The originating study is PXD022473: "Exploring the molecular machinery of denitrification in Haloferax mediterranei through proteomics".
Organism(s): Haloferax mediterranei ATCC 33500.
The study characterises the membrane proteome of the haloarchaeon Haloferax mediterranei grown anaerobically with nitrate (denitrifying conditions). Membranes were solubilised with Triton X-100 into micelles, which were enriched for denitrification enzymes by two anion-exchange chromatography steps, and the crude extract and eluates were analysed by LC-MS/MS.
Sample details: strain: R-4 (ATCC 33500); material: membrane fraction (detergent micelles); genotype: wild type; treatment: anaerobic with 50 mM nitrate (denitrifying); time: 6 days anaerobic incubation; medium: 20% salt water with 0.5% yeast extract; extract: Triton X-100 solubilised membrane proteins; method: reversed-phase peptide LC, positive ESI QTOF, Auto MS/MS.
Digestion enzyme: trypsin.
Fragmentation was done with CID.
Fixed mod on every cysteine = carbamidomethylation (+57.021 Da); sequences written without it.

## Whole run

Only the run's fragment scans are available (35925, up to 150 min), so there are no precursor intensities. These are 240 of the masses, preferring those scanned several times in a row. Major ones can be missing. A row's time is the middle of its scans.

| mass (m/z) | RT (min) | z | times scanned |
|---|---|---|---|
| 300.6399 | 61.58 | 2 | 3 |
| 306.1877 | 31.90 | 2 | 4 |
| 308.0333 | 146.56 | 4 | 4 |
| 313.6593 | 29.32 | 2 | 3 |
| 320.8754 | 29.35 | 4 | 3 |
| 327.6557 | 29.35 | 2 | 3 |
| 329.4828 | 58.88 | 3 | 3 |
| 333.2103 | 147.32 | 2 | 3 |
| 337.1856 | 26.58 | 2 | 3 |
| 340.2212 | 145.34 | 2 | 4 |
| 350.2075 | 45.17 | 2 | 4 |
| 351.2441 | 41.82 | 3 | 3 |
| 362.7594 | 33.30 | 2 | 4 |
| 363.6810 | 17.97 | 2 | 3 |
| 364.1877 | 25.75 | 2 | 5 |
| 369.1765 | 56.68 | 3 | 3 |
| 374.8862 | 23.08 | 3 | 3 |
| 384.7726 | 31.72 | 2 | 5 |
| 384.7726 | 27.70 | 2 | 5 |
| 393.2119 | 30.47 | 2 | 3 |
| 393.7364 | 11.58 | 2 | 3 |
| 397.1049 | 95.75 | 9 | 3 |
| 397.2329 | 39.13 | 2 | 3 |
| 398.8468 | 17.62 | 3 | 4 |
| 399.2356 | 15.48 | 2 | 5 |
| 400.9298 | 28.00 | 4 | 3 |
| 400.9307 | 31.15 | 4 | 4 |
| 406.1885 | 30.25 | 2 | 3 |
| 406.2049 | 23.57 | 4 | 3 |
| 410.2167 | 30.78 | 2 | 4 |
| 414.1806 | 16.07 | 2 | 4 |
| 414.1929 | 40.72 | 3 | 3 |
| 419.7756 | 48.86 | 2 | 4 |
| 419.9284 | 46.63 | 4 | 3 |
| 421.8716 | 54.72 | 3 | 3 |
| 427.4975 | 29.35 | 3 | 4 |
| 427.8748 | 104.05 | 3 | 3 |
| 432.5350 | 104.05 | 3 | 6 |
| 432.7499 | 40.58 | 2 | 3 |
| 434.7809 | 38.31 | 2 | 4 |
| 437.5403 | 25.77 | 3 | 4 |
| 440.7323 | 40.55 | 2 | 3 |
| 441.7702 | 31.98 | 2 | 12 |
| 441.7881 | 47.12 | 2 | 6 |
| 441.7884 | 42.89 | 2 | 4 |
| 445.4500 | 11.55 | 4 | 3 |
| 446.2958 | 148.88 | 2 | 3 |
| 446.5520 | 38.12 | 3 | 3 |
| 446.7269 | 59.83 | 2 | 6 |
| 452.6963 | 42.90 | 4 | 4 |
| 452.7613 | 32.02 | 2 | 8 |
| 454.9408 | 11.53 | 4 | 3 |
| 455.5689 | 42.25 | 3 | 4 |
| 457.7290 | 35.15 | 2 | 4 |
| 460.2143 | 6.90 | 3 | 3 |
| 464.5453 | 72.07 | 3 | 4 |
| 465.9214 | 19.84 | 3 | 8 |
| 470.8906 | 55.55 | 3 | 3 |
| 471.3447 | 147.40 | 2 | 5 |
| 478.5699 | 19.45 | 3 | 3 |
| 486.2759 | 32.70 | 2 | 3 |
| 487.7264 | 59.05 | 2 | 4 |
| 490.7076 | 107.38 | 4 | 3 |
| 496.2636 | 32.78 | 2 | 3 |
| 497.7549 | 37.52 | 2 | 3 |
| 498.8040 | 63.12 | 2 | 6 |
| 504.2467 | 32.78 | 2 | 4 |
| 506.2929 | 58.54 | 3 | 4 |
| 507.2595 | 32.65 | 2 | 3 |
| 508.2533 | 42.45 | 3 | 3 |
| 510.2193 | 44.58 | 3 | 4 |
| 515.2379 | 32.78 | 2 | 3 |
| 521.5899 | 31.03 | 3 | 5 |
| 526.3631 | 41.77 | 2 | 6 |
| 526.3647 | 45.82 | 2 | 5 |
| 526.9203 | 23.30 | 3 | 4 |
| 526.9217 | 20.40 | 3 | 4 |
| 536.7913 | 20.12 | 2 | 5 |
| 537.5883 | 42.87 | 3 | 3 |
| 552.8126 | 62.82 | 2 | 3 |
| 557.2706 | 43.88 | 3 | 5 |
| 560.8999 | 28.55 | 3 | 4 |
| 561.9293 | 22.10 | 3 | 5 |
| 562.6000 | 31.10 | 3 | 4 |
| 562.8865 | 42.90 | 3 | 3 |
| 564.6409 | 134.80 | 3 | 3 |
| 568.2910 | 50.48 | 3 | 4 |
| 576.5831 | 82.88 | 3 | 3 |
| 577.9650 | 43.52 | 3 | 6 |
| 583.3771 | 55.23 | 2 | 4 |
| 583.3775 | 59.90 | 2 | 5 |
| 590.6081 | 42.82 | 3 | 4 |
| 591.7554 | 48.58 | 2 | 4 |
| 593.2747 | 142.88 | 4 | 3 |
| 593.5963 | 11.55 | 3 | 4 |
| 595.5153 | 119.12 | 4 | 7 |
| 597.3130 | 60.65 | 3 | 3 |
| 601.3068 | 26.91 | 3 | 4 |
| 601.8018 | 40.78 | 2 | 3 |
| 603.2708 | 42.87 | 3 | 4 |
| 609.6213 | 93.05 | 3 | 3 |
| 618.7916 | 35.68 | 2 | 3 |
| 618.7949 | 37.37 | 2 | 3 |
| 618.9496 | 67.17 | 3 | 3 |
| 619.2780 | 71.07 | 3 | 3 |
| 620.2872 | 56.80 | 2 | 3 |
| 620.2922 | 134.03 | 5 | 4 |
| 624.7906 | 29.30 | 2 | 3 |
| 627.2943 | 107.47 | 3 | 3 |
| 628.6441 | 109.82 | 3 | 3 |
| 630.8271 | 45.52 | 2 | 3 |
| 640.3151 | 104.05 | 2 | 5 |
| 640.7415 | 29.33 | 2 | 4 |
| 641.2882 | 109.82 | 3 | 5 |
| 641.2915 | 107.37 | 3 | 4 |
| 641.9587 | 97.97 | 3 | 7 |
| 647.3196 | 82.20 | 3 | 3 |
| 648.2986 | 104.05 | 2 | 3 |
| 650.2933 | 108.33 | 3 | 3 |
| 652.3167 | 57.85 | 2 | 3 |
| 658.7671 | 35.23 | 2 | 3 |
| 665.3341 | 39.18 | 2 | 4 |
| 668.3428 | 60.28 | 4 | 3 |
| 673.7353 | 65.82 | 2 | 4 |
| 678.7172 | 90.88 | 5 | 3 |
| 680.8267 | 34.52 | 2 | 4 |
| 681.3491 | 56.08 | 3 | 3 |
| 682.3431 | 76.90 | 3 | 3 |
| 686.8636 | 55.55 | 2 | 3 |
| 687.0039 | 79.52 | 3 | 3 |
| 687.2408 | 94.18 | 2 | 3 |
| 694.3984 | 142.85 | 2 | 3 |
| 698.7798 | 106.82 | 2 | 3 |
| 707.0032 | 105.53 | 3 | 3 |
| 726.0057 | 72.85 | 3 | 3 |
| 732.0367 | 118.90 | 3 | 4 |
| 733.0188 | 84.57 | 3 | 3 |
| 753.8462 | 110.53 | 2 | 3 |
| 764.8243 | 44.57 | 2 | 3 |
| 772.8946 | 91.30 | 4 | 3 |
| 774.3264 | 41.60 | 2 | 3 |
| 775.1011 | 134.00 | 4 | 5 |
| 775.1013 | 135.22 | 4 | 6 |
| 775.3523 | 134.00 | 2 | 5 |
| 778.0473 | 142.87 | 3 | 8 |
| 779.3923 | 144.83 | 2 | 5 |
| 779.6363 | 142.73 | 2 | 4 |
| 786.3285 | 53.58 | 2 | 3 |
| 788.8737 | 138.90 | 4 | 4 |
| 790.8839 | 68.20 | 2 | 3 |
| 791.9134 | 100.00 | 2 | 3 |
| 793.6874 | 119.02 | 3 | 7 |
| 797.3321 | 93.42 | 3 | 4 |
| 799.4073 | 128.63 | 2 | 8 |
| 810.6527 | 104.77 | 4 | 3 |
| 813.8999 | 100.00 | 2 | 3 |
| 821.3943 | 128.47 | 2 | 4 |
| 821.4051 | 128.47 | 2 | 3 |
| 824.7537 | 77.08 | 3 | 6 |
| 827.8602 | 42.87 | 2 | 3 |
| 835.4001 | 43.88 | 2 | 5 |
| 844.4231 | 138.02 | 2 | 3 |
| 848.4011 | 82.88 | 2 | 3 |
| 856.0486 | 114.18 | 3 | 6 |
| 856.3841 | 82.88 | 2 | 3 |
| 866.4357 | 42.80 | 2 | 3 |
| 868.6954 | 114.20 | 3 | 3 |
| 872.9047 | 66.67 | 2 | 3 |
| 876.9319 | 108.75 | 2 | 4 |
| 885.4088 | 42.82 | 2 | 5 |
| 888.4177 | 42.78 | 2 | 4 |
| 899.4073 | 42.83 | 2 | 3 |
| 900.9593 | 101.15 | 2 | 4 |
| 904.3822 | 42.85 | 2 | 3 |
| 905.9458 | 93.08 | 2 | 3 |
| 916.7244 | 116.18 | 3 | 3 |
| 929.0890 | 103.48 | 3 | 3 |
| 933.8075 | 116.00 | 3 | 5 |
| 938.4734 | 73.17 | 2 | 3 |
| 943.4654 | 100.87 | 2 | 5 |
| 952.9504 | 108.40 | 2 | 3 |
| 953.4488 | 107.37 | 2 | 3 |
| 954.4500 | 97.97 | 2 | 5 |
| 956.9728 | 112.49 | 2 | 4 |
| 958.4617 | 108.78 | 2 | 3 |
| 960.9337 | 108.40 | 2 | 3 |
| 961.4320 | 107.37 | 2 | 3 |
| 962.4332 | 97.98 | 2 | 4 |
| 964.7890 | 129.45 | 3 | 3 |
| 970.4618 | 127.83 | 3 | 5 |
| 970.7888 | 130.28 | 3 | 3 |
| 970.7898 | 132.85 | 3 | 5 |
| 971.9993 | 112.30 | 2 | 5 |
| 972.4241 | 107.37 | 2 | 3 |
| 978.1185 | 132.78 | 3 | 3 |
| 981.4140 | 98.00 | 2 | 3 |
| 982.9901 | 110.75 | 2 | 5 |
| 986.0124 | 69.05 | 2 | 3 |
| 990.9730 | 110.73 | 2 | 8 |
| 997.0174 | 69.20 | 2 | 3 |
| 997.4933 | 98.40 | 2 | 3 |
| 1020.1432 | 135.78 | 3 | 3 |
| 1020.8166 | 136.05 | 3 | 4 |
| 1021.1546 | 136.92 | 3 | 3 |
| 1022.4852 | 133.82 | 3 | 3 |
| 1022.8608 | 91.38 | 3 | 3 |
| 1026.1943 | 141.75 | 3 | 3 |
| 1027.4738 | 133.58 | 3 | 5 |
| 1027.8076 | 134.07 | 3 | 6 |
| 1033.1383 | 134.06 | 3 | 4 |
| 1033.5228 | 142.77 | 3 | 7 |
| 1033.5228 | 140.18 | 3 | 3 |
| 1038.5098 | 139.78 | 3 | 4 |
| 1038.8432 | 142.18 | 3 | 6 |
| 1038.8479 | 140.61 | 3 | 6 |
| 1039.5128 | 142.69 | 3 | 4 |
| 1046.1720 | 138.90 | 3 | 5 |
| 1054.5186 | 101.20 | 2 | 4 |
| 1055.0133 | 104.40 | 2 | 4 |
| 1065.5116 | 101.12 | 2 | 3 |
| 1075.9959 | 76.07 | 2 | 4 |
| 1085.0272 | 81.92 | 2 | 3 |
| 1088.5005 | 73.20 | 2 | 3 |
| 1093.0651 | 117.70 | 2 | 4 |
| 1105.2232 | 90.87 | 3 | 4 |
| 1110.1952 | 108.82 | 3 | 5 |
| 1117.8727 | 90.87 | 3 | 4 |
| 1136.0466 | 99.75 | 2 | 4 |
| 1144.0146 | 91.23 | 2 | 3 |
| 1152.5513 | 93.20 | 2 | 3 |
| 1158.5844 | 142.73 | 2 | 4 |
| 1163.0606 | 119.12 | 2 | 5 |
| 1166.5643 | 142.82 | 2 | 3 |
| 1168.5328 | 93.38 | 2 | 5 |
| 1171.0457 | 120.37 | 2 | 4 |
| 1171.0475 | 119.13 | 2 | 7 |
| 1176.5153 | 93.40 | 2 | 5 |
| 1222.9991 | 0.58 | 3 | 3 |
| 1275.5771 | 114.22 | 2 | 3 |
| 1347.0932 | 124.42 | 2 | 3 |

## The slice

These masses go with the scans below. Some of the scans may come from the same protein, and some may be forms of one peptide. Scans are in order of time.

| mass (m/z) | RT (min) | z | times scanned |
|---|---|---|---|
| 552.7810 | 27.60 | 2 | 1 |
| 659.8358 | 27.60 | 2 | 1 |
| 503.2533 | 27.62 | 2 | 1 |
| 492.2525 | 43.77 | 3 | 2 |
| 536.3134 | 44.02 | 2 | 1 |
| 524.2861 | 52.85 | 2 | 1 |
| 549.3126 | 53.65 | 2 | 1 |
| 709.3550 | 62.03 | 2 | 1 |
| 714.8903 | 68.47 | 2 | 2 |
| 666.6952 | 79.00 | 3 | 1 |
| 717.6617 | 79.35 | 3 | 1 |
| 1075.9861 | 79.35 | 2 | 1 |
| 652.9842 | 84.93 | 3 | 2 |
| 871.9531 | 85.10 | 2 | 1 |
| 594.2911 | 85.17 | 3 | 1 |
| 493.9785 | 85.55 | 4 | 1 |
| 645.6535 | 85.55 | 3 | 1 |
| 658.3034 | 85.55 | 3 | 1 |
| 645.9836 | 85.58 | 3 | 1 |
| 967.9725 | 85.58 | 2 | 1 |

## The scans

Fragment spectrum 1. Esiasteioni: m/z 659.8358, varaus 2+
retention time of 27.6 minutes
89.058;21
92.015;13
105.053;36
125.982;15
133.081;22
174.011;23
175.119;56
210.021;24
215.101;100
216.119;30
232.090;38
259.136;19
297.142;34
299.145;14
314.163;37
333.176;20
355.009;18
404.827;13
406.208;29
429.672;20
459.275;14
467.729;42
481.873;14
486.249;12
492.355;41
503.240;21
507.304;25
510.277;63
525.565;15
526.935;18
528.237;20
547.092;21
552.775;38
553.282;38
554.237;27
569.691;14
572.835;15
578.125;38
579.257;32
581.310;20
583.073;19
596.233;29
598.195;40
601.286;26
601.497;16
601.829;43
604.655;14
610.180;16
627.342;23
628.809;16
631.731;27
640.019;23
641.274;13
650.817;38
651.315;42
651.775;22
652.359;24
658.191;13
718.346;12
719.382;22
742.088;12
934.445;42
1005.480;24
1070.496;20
Peak assignments: 175.119 -> y1; 215.101 -> b2; 259.136 -> y2-NH3; 314.163 -> b3; 467.729 -> y8++; 486.249 -> b5; 503.240 -> y9++; 510.277 -> y4; 552.775 -> y10++; 581.310 -> y5; 601.286 -> b6; 650.817 -> parent-H2O++; 651.315 -> parent-NH3++; 934.445 -> y8; 1005.480 -> y9
Best match: DVVATDHAPHTR, 90%
Source protein: Dihydroorotase (pyrC, I3R5S7)

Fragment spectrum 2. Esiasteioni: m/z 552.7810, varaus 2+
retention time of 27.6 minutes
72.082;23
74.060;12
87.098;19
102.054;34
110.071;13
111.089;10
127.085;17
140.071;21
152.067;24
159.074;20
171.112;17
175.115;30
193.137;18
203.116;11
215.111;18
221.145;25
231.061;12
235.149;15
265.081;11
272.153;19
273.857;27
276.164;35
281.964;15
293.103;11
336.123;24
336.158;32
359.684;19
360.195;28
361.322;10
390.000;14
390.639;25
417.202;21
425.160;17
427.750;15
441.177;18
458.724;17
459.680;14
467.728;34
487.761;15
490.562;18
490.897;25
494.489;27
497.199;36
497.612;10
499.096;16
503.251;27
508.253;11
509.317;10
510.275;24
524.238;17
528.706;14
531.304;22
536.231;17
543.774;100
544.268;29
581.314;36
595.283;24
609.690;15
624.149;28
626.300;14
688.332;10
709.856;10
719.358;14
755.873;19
Against scan 1, the neutral mass is about 214.11 Da lighter. Recurring here: scan 1's y1, y4, y5, y8++ and y9++.
Peak assignments: 72.082 -> immonium V; 74.060 -> immonium T; 110.071 -> immonium H; 171.112 -> b2; 175.115 -> y1; 276.164 -> y2; 359.684 -> y6++; 417.202 -> y7++; 458.724 -> y8-H2O++; 467.728 -> y8++; 503.251 -> y9++; 510.275 -> y4; 524.238 -> b5; 543.774 -> parent-H2O++; 544.268 -> parent-NH3++; 581.314 -> y5; 595.283 -> b6
Best match: VATDHAPHTR, 99%
Source protein: Dihydroorotase (pyrC, I3R5S7)

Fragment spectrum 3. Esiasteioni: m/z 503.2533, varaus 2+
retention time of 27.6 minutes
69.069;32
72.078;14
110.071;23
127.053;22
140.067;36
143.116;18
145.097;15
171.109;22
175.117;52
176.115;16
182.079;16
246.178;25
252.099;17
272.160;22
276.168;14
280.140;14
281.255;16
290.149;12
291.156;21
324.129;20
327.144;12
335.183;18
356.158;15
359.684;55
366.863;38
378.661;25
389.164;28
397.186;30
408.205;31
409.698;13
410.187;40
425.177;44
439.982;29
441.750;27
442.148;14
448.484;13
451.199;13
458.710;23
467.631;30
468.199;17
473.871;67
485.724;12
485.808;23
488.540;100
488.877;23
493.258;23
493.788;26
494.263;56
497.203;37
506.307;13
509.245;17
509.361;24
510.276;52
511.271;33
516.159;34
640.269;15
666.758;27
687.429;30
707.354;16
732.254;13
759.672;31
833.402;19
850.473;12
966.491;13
Against scan 2, the neutral mass is about 99.06 Da lighter. Shared peaks include that scan's y1, y2, y4 and y6++. Shifted by that mass: that scan's b5 to 425.177 (b4 here).
Peak assignments: 110.071 -> immonium H; 145.097 -> a2; 175.117 -> y1; 276.168 -> y2; 291.156 -> y5++; 324.129 -> int. DHA; 359.684 -> y6++; 408.205 -> y7-H2O++; 425.177 -> b4; 493.258 -> y4-NH3; 510.276 -> y4; 833.402 -> y7
Best match: ATDHAPHTR, 90%
Source protein: Dihydroorotase (pyrC, I3R5S7)

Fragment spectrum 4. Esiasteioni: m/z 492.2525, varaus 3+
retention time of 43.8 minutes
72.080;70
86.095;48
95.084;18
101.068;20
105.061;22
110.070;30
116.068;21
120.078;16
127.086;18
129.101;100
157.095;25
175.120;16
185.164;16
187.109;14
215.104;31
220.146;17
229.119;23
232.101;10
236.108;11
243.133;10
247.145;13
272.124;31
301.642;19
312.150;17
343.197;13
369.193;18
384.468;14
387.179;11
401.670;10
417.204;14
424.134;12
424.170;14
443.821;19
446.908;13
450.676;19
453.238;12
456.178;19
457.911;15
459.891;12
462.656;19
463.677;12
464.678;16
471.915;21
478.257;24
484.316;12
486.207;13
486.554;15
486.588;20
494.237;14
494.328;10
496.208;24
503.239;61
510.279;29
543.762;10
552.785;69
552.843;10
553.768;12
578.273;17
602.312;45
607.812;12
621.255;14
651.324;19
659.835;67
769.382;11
Compared with scan 1, the neutral mass is about 156.08 Da heavier. Shared peaks include that scan's y1, y4, y9++ and y10++.
Peak assignments: 72.080 -> immonium V; 86.095 -> immonium L/I; 110.070 -> immonium H; 129.101 -> a1; 157.095 -> b1; 175.120 -> y1; 187.109 -> int. DV-CO; 215.104 -> int. DV; 272.124 -> b2; 343.197 -> a3; 417.204 -> y7++; 494.237 -> y9-H2O++; 503.239 -> y9++; 510.279 -> y4; 552.785 -> y10++; 602.312 -> y11++; 651.324 -> y12-NH3++; 659.835 -> y12++
Best match: [+43.0058]-IDVVATDHAPHTR, 80%
Source protein: Dihydroorotase (pyrC, I3R5S7), if the peptide is right

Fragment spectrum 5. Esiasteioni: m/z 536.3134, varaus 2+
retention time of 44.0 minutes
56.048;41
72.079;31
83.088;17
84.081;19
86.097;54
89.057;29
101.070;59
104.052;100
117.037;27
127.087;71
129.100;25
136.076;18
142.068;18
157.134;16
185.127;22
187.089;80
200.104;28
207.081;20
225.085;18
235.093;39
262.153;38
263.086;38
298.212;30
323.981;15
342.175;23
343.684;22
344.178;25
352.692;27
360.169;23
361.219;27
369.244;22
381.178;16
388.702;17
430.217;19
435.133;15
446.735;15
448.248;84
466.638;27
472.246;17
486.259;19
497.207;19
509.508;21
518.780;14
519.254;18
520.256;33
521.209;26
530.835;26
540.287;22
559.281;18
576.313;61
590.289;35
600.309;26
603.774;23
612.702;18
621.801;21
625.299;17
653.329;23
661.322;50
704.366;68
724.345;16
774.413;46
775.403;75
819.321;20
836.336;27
Peak assignments: 86.097 -> immonium L/I; 157.134 -> a2; 185.127 -> b2; 298.212 -> b3; 519.254 -> y5; 590.289 -> y6; 661.322 -> y7; 774.413 -> y8
Best match: AIILAAGEGTR, 90%
Source protein: Bifunctional protein GlmU (C439_12519, M0IVG1)

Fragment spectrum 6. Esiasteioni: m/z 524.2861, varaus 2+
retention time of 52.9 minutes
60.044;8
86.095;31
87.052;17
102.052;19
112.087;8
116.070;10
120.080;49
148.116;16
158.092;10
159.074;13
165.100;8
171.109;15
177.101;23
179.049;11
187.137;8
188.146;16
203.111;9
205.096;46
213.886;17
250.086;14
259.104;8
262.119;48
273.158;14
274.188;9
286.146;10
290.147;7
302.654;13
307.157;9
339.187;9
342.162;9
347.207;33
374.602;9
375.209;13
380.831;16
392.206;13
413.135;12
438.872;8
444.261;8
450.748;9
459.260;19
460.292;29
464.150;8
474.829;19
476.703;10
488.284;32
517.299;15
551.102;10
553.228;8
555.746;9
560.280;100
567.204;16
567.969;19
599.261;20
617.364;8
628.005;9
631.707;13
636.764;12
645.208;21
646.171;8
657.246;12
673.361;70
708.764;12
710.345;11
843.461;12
Peak assignments: 86.095 -> immonium L/I; 112.087 -> immonium R-NH3; 120.080 -> immonium F; 158.092 -> y1-NH3; 177.101 -> a2; 205.096 -> b2; 262.119 -> b3; 274.188 -> y2; 347.207 -> a4; 375.209 -> b4; 450.748 -> y9++; 460.292 -> a5; 488.284 -> b5; 560.280 -> y5; 673.361 -> y6; 843.461 -> y8
Best match: FGGLIGDNVR, 99%
Source protein: Bifunctional protein GlmU (C439_12519, M0IVG1)

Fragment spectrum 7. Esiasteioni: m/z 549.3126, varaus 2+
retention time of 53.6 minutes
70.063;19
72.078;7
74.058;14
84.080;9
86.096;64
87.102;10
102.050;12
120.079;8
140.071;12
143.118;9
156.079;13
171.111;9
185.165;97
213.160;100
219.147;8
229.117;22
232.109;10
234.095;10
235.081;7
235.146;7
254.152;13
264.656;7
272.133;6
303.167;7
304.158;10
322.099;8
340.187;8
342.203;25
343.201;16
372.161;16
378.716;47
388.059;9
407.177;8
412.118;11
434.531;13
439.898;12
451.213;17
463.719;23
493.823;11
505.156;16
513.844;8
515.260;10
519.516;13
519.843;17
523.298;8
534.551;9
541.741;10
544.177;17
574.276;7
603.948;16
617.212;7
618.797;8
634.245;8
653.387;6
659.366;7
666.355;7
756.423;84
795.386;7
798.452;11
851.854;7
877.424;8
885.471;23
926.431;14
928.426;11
Peak assignments: 70.063 -> immonium P; 86.096 -> immonium L/I; 185.165 -> a2; 213.160 -> b2; 229.117 -> int. VE; 304.158 -> y2; 340.187 -> int. PEL; 342.203 -> b3; 378.716 -> y6++; 659.366 -> y5; 756.423 -> y6; 885.471 -> y7
Best match: IVEPELIER, 95%
Source protein: Bifunctional protein GlmU (C439_12519, M0IVG1)

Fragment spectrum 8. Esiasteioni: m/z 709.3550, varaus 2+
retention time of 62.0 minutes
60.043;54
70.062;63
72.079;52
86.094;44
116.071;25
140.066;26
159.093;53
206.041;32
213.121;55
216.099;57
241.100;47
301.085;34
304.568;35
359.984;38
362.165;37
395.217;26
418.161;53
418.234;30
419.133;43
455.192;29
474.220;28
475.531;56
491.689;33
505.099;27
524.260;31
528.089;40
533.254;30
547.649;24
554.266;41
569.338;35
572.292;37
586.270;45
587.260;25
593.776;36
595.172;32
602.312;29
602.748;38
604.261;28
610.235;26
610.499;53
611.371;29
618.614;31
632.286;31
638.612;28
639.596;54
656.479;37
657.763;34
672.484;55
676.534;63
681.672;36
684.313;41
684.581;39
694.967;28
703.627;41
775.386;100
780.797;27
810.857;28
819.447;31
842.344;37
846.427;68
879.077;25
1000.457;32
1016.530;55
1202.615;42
Peak assignments: 60.043 -> a1; 72.079 -> immonium V; 86.094 -> immonium L/I; 159.093 -> immonium W; 216.099 -> b2; 418.234 -> y4; 455.192 -> b4-H2O; 533.254 -> y5; 554.266 -> b5-H2O; 572.292 -> b5; 775.386 -> y7; 846.427 -> y8; 1000.457 -> b9; 1016.530 -> y10; 1202.615 -> y11
Best match: SQWAVALEDGSVR, 90%
Source protein: Uncharacterized protein (HFX_0970, I3R378)

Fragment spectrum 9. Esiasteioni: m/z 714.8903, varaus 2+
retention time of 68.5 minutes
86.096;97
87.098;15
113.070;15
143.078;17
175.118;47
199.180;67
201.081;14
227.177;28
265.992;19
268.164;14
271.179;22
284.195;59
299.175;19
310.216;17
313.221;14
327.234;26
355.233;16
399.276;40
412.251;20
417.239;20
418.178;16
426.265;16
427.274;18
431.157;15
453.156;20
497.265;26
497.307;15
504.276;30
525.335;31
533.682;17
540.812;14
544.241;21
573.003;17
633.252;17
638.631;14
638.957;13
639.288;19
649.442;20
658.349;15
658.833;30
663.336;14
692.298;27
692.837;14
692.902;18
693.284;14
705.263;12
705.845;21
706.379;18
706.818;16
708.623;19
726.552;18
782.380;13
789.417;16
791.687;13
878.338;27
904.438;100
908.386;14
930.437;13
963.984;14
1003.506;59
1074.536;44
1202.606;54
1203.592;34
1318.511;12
Peak assignments: 86.096 -> immonium L/I; 87.098 -> immonium L/I 13C; 175.118 -> y1; 199.180 -> a2; 227.177 -> b2; 284.195 -> b3; 355.233 -> b4; 417.239 -> y3; 426.265 -> b5; 504.276 -> y4; 525.335 -> b6; 658.349 -> y13++; 706.379 -> parent-NH3++; 789.417 -> y7; 904.438 -> y8; 1003.506 -> y9; 1074.536 -> y10; 1202.606 -> y12
Best match: LLGAAVDGDLSLER, 99%
Source protein: Dihydroorotase (pyrC, I3R5S7)

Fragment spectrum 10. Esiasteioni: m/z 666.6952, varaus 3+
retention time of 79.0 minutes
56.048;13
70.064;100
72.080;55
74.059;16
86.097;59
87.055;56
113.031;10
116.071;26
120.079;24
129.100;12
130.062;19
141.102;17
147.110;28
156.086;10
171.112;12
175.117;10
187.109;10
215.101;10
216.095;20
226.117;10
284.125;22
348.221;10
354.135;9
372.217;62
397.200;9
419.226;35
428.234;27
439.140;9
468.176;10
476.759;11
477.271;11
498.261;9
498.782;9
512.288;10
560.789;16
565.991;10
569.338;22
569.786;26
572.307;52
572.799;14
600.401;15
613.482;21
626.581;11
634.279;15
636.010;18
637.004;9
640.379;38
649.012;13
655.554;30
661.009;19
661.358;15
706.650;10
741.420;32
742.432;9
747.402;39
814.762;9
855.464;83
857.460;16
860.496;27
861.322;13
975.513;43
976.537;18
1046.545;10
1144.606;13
Peak assignments: 70.064 -> immonium P; 72.080 -> immonium V; 74.059 -> y1++; 86.097 -> immonium L/I; 87.055 -> immonium N; 120.079 -> b2-NH3++; 129.100 -> y1-H2O; 147.110 -> y1; 171.112 -> int. VA; 215.101 -> int. DV; 216.095 -> int. TN; 226.117 -> int. PQ; 284.125 -> int. PAD; 372.217 -> y3; 419.226 -> b8-H2O++; 428.234 -> b8++; 476.759 -> b9++; 512.288 -> b10++; 560.789 -> b11-H2O++; 569.338 -> b5; 569.786 -> b11++; 572.307 -> y10++; 640.379 -> b6; 661.009 -> parent-NH3+++; 741.420 -> b7; 747.402 -> y6; 855.464 -> b8; 860.496 -> y7; 975.513 -> y8; 1046.545 -> y9
Best match: VRDVVATNPADIFDLPQK, 99%
Source protein: Dihydroorotase (pyrC, I3R5S7)

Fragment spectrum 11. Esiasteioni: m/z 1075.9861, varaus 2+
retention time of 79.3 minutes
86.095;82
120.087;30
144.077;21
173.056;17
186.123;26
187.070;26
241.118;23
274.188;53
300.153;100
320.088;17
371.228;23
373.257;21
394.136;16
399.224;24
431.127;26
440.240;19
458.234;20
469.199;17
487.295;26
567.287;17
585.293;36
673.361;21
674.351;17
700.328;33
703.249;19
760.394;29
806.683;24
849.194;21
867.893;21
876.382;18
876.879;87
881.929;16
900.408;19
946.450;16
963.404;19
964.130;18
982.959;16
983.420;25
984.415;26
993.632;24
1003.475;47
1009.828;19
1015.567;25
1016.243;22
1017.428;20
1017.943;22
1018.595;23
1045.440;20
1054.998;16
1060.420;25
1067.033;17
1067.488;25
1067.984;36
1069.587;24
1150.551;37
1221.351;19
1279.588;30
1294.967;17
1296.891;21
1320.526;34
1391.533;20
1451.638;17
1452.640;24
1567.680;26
Peak assignments: 86.095 -> immonium L/I; 173.056 -> int. DG; 187.070 -> b2; 274.188 -> y2; 300.153 -> b3; 371.228 -> a4; 373.257 -> y3; 399.224 -> b4; 487.295 -> y4; 567.287 -> b5-H2O; 585.293 -> b5; 673.361 -> y6; 700.328 -> b6; 760.394 -> y7; 876.879 -> y16++; 946.450 -> y9; 982.959 -> y18++; 983.420 -> b9-H2O; 984.415 -> b9-H2O 13C; 1003.475 -> y10; 1017.428 -> b19++; 1067.488 -> parent-NH3++; 1067.984 -> parent-NH3++ 13C; 1150.551 -> y11; 1279.588 -> y12; 1320.526 -> b12; 1451.638 -> y14; 1452.640 -> y14 13C
Best match: GELVWDGDEFGDASGENVRV, 99%
Source protein: Dihydroorotase (pyrC, I3R5S7)

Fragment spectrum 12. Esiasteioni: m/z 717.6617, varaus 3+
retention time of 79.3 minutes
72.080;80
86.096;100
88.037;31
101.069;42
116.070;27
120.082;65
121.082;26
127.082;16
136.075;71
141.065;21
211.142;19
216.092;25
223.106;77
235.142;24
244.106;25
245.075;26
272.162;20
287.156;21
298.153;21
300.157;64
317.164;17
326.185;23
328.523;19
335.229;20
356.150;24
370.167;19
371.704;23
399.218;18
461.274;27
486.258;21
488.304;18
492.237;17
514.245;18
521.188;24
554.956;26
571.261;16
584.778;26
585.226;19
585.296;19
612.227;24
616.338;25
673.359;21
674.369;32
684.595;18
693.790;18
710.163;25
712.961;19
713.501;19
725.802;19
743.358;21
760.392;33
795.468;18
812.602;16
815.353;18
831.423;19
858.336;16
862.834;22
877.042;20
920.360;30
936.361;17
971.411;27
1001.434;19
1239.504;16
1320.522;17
Same neutral mass as scan 11, at another charge and at about the same time. Recurring here: scan 11's b3, b4, b5, b12, y6 and y7.
Peak assignments: 72.080 -> immonium V; 86.096 -> immonium L/I; 120.082 -> immonium F; 272.162 -> a3; 300.157 -> b3; 399.218 -> b4; 585.296 -> b5; 616.338 -> y5; 673.359 -> y6; 743.358 -> y7-NH3; 760.392 -> y7; 831.423 -> y8; 1001.434 -> b9; 1320.522 -> b12
Best match: GELVWDGDEFGDASGENVRV, 90%
Source protein: Dihydroorotase (pyrC, I3R5S7)

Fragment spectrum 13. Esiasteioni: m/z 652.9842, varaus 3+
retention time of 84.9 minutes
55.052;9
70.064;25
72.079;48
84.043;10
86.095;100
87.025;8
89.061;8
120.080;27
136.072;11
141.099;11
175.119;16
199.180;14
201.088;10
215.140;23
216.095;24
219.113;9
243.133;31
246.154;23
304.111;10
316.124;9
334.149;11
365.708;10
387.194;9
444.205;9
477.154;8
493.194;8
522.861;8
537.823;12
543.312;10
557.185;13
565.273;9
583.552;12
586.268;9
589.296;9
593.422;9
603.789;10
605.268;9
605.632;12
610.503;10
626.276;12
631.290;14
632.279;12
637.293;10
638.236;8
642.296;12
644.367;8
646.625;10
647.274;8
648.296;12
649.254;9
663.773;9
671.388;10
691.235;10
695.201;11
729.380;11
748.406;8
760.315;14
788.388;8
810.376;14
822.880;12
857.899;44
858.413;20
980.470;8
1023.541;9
Peak assignments: 72.079 -> immonium V; 86.095 -> immonium L/I; 175.119 -> y1; 215.140 -> a2; 243.133 -> b2; 246.154 -> y2; 589.296 -> y5; 857.899 -> y16++; 980.470 -> y8
Best match: IEAGADADLVLYDLDDAR with a sodium ion in place of a proton (+21.982 Da); the site is not settled, 30%
Source protein: Dihydroorotase (pyrC, I3R5S7), if the peptide is right

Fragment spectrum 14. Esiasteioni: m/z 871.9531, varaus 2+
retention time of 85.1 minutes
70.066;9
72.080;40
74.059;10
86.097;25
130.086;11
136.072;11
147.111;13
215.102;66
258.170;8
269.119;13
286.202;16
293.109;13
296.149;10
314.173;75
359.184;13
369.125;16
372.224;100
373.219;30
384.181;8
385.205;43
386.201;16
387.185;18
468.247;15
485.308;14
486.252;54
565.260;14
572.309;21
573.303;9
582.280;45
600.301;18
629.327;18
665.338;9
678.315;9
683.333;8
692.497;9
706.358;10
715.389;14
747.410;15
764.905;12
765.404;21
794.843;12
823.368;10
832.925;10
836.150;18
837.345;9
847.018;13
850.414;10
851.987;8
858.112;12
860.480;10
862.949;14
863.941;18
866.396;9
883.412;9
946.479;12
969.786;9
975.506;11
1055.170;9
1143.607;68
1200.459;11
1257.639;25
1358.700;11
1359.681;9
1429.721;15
Relative to scan 10, the neutral mass is about 255.17 Da lighter. Recurring here: that scan's y1, y3, y6, y7, y8 and y10++. Shifted by that mass: scan 10's b5 to 314.173 (b3 here), b6 to 385.205 (b4 here), b7 to 486.252 (b5 here), b8 to 600.301 (b6 here).
Peak assignments: 70.066 -> immonium P; 72.080 -> immonium V; 74.059 -> immonium T; 86.097 -> immonium L/I; 130.086 -> y1-NH3; 147.111 -> y1; 215.102 -> b2; 314.173 -> b3; 372.224 -> y3; 385.205 -> b4; 386.201 -> int. VATN; 468.247 -> b5-H2O; 485.308 -> y4; 486.252 -> b5; 572.309 -> y10++; 582.280 -> b6-H2O; 600.301 -> b6; 629.327 -> y11++; 706.358 -> y13-H2O++; 747.410 -> y6; 764.905 -> y14++; 765.404 -> y14++ 13C; 860.480 -> y7; 862.949 -> parent-H2O++; 866.396 -> b9-NH3; 883.412 -> b9; 975.506 -> y8; 1143.607 -> y10; 1257.639 -> y11; 1358.700 -> y12; 1429.721 -> y13
Best match: DVVATNPADIFDLPQK, 99%
Source protein: Dihydroorotase (pyrC, I3R5S7)

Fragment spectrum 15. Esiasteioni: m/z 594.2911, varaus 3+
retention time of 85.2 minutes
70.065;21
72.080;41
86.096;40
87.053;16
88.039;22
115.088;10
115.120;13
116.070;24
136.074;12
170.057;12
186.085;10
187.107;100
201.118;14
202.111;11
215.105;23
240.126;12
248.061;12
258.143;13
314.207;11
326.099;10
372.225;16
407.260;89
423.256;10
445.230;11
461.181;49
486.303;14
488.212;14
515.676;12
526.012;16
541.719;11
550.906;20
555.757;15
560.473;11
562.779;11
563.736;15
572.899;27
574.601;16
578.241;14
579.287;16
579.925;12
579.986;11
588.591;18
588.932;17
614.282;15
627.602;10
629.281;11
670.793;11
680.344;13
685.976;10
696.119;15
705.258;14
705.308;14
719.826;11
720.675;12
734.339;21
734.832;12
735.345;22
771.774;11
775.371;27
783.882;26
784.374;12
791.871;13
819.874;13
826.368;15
Peak assignments: no ion series assigned
Best match: not identified

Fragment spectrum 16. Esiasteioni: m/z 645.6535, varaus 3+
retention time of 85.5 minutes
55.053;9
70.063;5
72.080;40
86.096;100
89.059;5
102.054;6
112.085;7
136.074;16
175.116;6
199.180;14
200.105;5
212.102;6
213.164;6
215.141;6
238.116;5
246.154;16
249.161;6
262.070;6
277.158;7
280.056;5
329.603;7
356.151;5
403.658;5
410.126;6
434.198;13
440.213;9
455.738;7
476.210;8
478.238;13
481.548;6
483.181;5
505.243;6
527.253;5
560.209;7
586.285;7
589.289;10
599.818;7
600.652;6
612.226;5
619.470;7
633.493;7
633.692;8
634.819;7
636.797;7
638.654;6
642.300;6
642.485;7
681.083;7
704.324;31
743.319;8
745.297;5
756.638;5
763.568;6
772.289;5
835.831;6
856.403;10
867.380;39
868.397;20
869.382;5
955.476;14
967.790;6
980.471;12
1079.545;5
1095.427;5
Peak assignments: 72.080 -> immonium V; 86.096 -> immonium L/I; 102.054 -> immonium E; 136.074 -> immonium Y; 175.116 -> y1; 215.141 -> a2; 246.154 -> y2; 434.198 -> y7++; 476.210 -> y4; 589.289 -> y5; 704.324 -> y6; 743.319 -> b8; 856.403 -> b9; 867.380 -> y7; 955.476 -> b10; 980.471 -> y8; 1079.545 -> y9
Best match: IEAGADADLVLYDLDDAR, 99%
Source protein: Dihydroorotase (pyrC, I3R5S7)

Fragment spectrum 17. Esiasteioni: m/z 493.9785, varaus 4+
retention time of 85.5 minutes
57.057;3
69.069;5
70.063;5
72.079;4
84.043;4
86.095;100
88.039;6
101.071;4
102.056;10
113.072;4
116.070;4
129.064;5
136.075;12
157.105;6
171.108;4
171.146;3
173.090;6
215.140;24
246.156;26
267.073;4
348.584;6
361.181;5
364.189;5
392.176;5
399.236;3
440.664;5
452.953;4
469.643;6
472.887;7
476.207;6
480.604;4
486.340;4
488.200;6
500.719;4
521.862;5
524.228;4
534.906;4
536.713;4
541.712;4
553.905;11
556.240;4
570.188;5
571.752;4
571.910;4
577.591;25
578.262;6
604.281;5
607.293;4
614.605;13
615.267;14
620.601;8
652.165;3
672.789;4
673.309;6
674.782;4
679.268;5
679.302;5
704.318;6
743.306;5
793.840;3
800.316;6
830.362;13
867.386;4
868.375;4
Peak assignments: 72.079 -> immonium V; 86.095 -> immonium L/I; 88.039 -> immonium D; 102.056 -> immonium E; 136.075 -> immonium Y; 215.140 -> a2; 246.156 -> y2; 361.181 -> y3; 476.207 -> y4; 673.309 -> y11++; 704.318 -> y6; 830.362 -> y15++; 867.386 -> y7
Best match: IEAGADADLVLYDLDDAR with a calcium ion in place of two protons (+37.947 Da) (unlocalised), 40%
Source protein: Dihydroorotase (pyrC, I3R5S7), if the peptide is right

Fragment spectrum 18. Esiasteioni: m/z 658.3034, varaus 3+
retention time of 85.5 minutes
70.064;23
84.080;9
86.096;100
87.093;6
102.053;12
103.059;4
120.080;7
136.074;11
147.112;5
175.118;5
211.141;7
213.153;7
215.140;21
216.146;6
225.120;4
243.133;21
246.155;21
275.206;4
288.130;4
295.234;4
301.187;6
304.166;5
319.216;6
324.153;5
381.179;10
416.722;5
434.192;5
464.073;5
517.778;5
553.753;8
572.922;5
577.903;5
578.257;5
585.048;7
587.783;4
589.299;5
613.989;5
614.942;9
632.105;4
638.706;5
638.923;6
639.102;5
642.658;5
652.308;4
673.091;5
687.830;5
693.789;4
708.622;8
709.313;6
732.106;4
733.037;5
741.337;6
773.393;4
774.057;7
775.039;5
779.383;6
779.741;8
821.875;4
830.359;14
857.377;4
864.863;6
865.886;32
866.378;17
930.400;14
Peak assignments: 86.096 -> immonium L/I; 136.074 -> immonium Y; 175.118 -> y1; 215.140 -> a2; 225.120 -> b2-H2O; 243.133 -> b2; 246.155 -> y2; 434.192 -> y7++; 589.299 -> y5; 652.308 -> parent-H2O+++; 830.359 -> y15++; 857.377 -> y16-NH3++; 865.886 -> y16++; 930.400 -> y17++
Best match: IEAGADADLVLYDLDDAR with a potassium ion in place of a proton (+37.956 Da); the site is not settled, 30%
Source protein: Dihydroorotase (pyrC, I3R5S7), if the peptide is right

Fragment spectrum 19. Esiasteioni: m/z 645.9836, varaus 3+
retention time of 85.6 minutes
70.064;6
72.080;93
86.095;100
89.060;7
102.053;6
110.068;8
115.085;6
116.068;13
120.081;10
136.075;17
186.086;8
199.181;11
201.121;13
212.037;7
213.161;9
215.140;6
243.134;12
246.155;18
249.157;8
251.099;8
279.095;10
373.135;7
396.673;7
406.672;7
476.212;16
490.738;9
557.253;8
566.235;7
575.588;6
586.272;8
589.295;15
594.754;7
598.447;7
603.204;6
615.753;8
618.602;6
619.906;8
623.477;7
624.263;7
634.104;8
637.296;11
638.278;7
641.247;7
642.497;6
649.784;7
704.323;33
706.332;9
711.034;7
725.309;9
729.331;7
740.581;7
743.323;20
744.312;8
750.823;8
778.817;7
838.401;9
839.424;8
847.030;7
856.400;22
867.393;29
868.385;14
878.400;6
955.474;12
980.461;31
Peak assignments: 72.080 -> immonium V; 86.095 -> immonium L/I; 136.075 -> immonium Y; 213.161 -> int. LV; 215.140 -> a2; 243.134 -> b2; 246.155 -> y2; 373.135 -> int. ADAD; 476.212 -> y4; 490.738 -> y8++; 557.253 -> b6; 589.295 -> y5; 704.323 -> y6; 725.309 -> b8-H2O; 743.323 -> b8; 838.401 -> b9-H2O; 856.400 -> b9; 867.393 -> y7; 955.474 -> b10; 980.461 -> y8
Best match: IEAGADADLVLYDLDDAR picked at isotope +1, 99%
Source protein: Dihydroorotase (pyrC, I3R5S7)

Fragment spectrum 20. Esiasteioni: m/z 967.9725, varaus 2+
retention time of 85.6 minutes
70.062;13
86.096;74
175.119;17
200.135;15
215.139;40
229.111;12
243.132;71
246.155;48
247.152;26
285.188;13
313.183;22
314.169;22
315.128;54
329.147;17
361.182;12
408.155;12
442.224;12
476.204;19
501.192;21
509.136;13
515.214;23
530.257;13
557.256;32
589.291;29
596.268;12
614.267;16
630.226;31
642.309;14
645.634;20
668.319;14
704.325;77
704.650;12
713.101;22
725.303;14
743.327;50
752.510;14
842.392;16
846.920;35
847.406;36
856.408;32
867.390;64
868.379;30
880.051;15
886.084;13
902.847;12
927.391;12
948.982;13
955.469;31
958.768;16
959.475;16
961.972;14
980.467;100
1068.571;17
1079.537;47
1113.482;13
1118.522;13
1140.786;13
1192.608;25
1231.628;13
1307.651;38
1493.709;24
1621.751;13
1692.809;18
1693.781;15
Same neutral mass as scan 16, at another charge and at about the same time. Recurring here: that scan's y1, y2, y4, y5, y6, y7, y8 and y9.
Peak assignments: 86.096 -> immonium L/I; 175.119 -> y1; 215.139 -> a2; 243.132 -> b2; 246.155 -> y2; 314.169 -> b3; 315.128 -> int. AGAD; 329.147 -> int. EAGA; 361.182 -> y3; 442.224 -> b5; 476.204 -> y4; 557.256 -> b6; 589.291 -> y5; 704.325 -> y6; 725.303 -> b8-H2O; 743.327 -> b8; 846.920 -> y16++; 856.408 -> b9; 867.390 -> y7; 955.469 -> b10; 959.475 -> parent-NH3++; 980.467 -> y8; 1068.571 -> b11; 1079.537 -> y9; 1192.608 -> y10; 1231.628 -> b12; 1307.651 -> y11; 1493.709 -> y13; 1621.751 -> y15; 1692.809 -> y16
Best match: IEAGADADLVLYDLDDAR, 99%
Source protein: Dihydroorotase (pyrC, I3R5S7)

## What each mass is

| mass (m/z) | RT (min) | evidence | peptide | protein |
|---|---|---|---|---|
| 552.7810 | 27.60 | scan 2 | VATDHAPHTR | pyrC |
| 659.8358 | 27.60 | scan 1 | DVVATDHAPHTR | pyrC |
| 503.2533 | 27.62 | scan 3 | ATDHAPHTR | pyrC |
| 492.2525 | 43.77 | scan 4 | [+43.0058]-IDVVATDHAPHTR (uncertain) | pyrC, if the peptide is right |
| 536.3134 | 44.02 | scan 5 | AIILAAGEGTR | Bifunctional protein GlmU (M0IVG1) |
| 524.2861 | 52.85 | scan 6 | FGGLIGDNVR | Bifunctional protein GlmU (M0IVG1) |
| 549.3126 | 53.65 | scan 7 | IVEPELIER | Bifunctional protein GlmU (M0IVG1) |
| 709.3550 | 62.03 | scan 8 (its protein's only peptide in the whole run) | SQWAVALEDGSVR | Uncharacterized protein (I3R378) (rests on one peptide) |
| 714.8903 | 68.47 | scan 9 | LLGAAVDGDLSLER | pyrC |
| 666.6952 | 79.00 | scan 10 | VRDVVATNPADIFDLPQK | pyrC |
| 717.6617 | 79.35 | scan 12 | GELVWDGDEFGDASGENVRV | pyrC |
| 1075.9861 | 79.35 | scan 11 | GELVWDGDEFGDASGENVRV | pyrC |
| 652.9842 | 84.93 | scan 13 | IEAGADADLVLYDLDDAR plus a sodium ion in place of a proton (+21.982 Da), site not determined (only a guess) | pyrC, if the peptide is right |
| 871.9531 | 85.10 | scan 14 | DVVATNPADIFDLPQK | pyrC |
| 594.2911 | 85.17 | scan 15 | unlabelled | - |
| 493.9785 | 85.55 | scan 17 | IEAGADADLVLYDLDDAR with a calcium ion in place of two protons (+37.947 Da) (unlocalised) (only a guess) | pyrC, if the peptide is right |
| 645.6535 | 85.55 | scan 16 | IEAGADADLVLYDLDDAR | pyrC |
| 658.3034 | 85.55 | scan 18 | IEAGADADLVLYDLDDAR with a potassium ion in place of a proton (+37.956 Da) (unlocalised) (only a guess) | pyrC, if the peptide is right |
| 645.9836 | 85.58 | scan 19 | IEAGADADLVLYDLDDAR picked at isotope +1 | pyrC |
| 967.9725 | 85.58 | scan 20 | IEAGADADLVLYDLDDAR | pyrC |

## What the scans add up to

- Scans 1, 2, 3, 9, 10, 11, 12, 14, 16, 19 and 20: 8 peptides of Dihydroorotase (pyrC, I3R5S7). These scans cover residues 293-304, 328-359, 362-379 and 410-429 of its 429 residues. Scans 4, 13, 17 and 18 may belong here too.
- Scans 5, 6 and 7: 3 peptides of Bifunctional protein GlmU (C439_12519, M0IVG1). These scans cover residues 3-13, 108-116 and 340-349 of its 387 residues.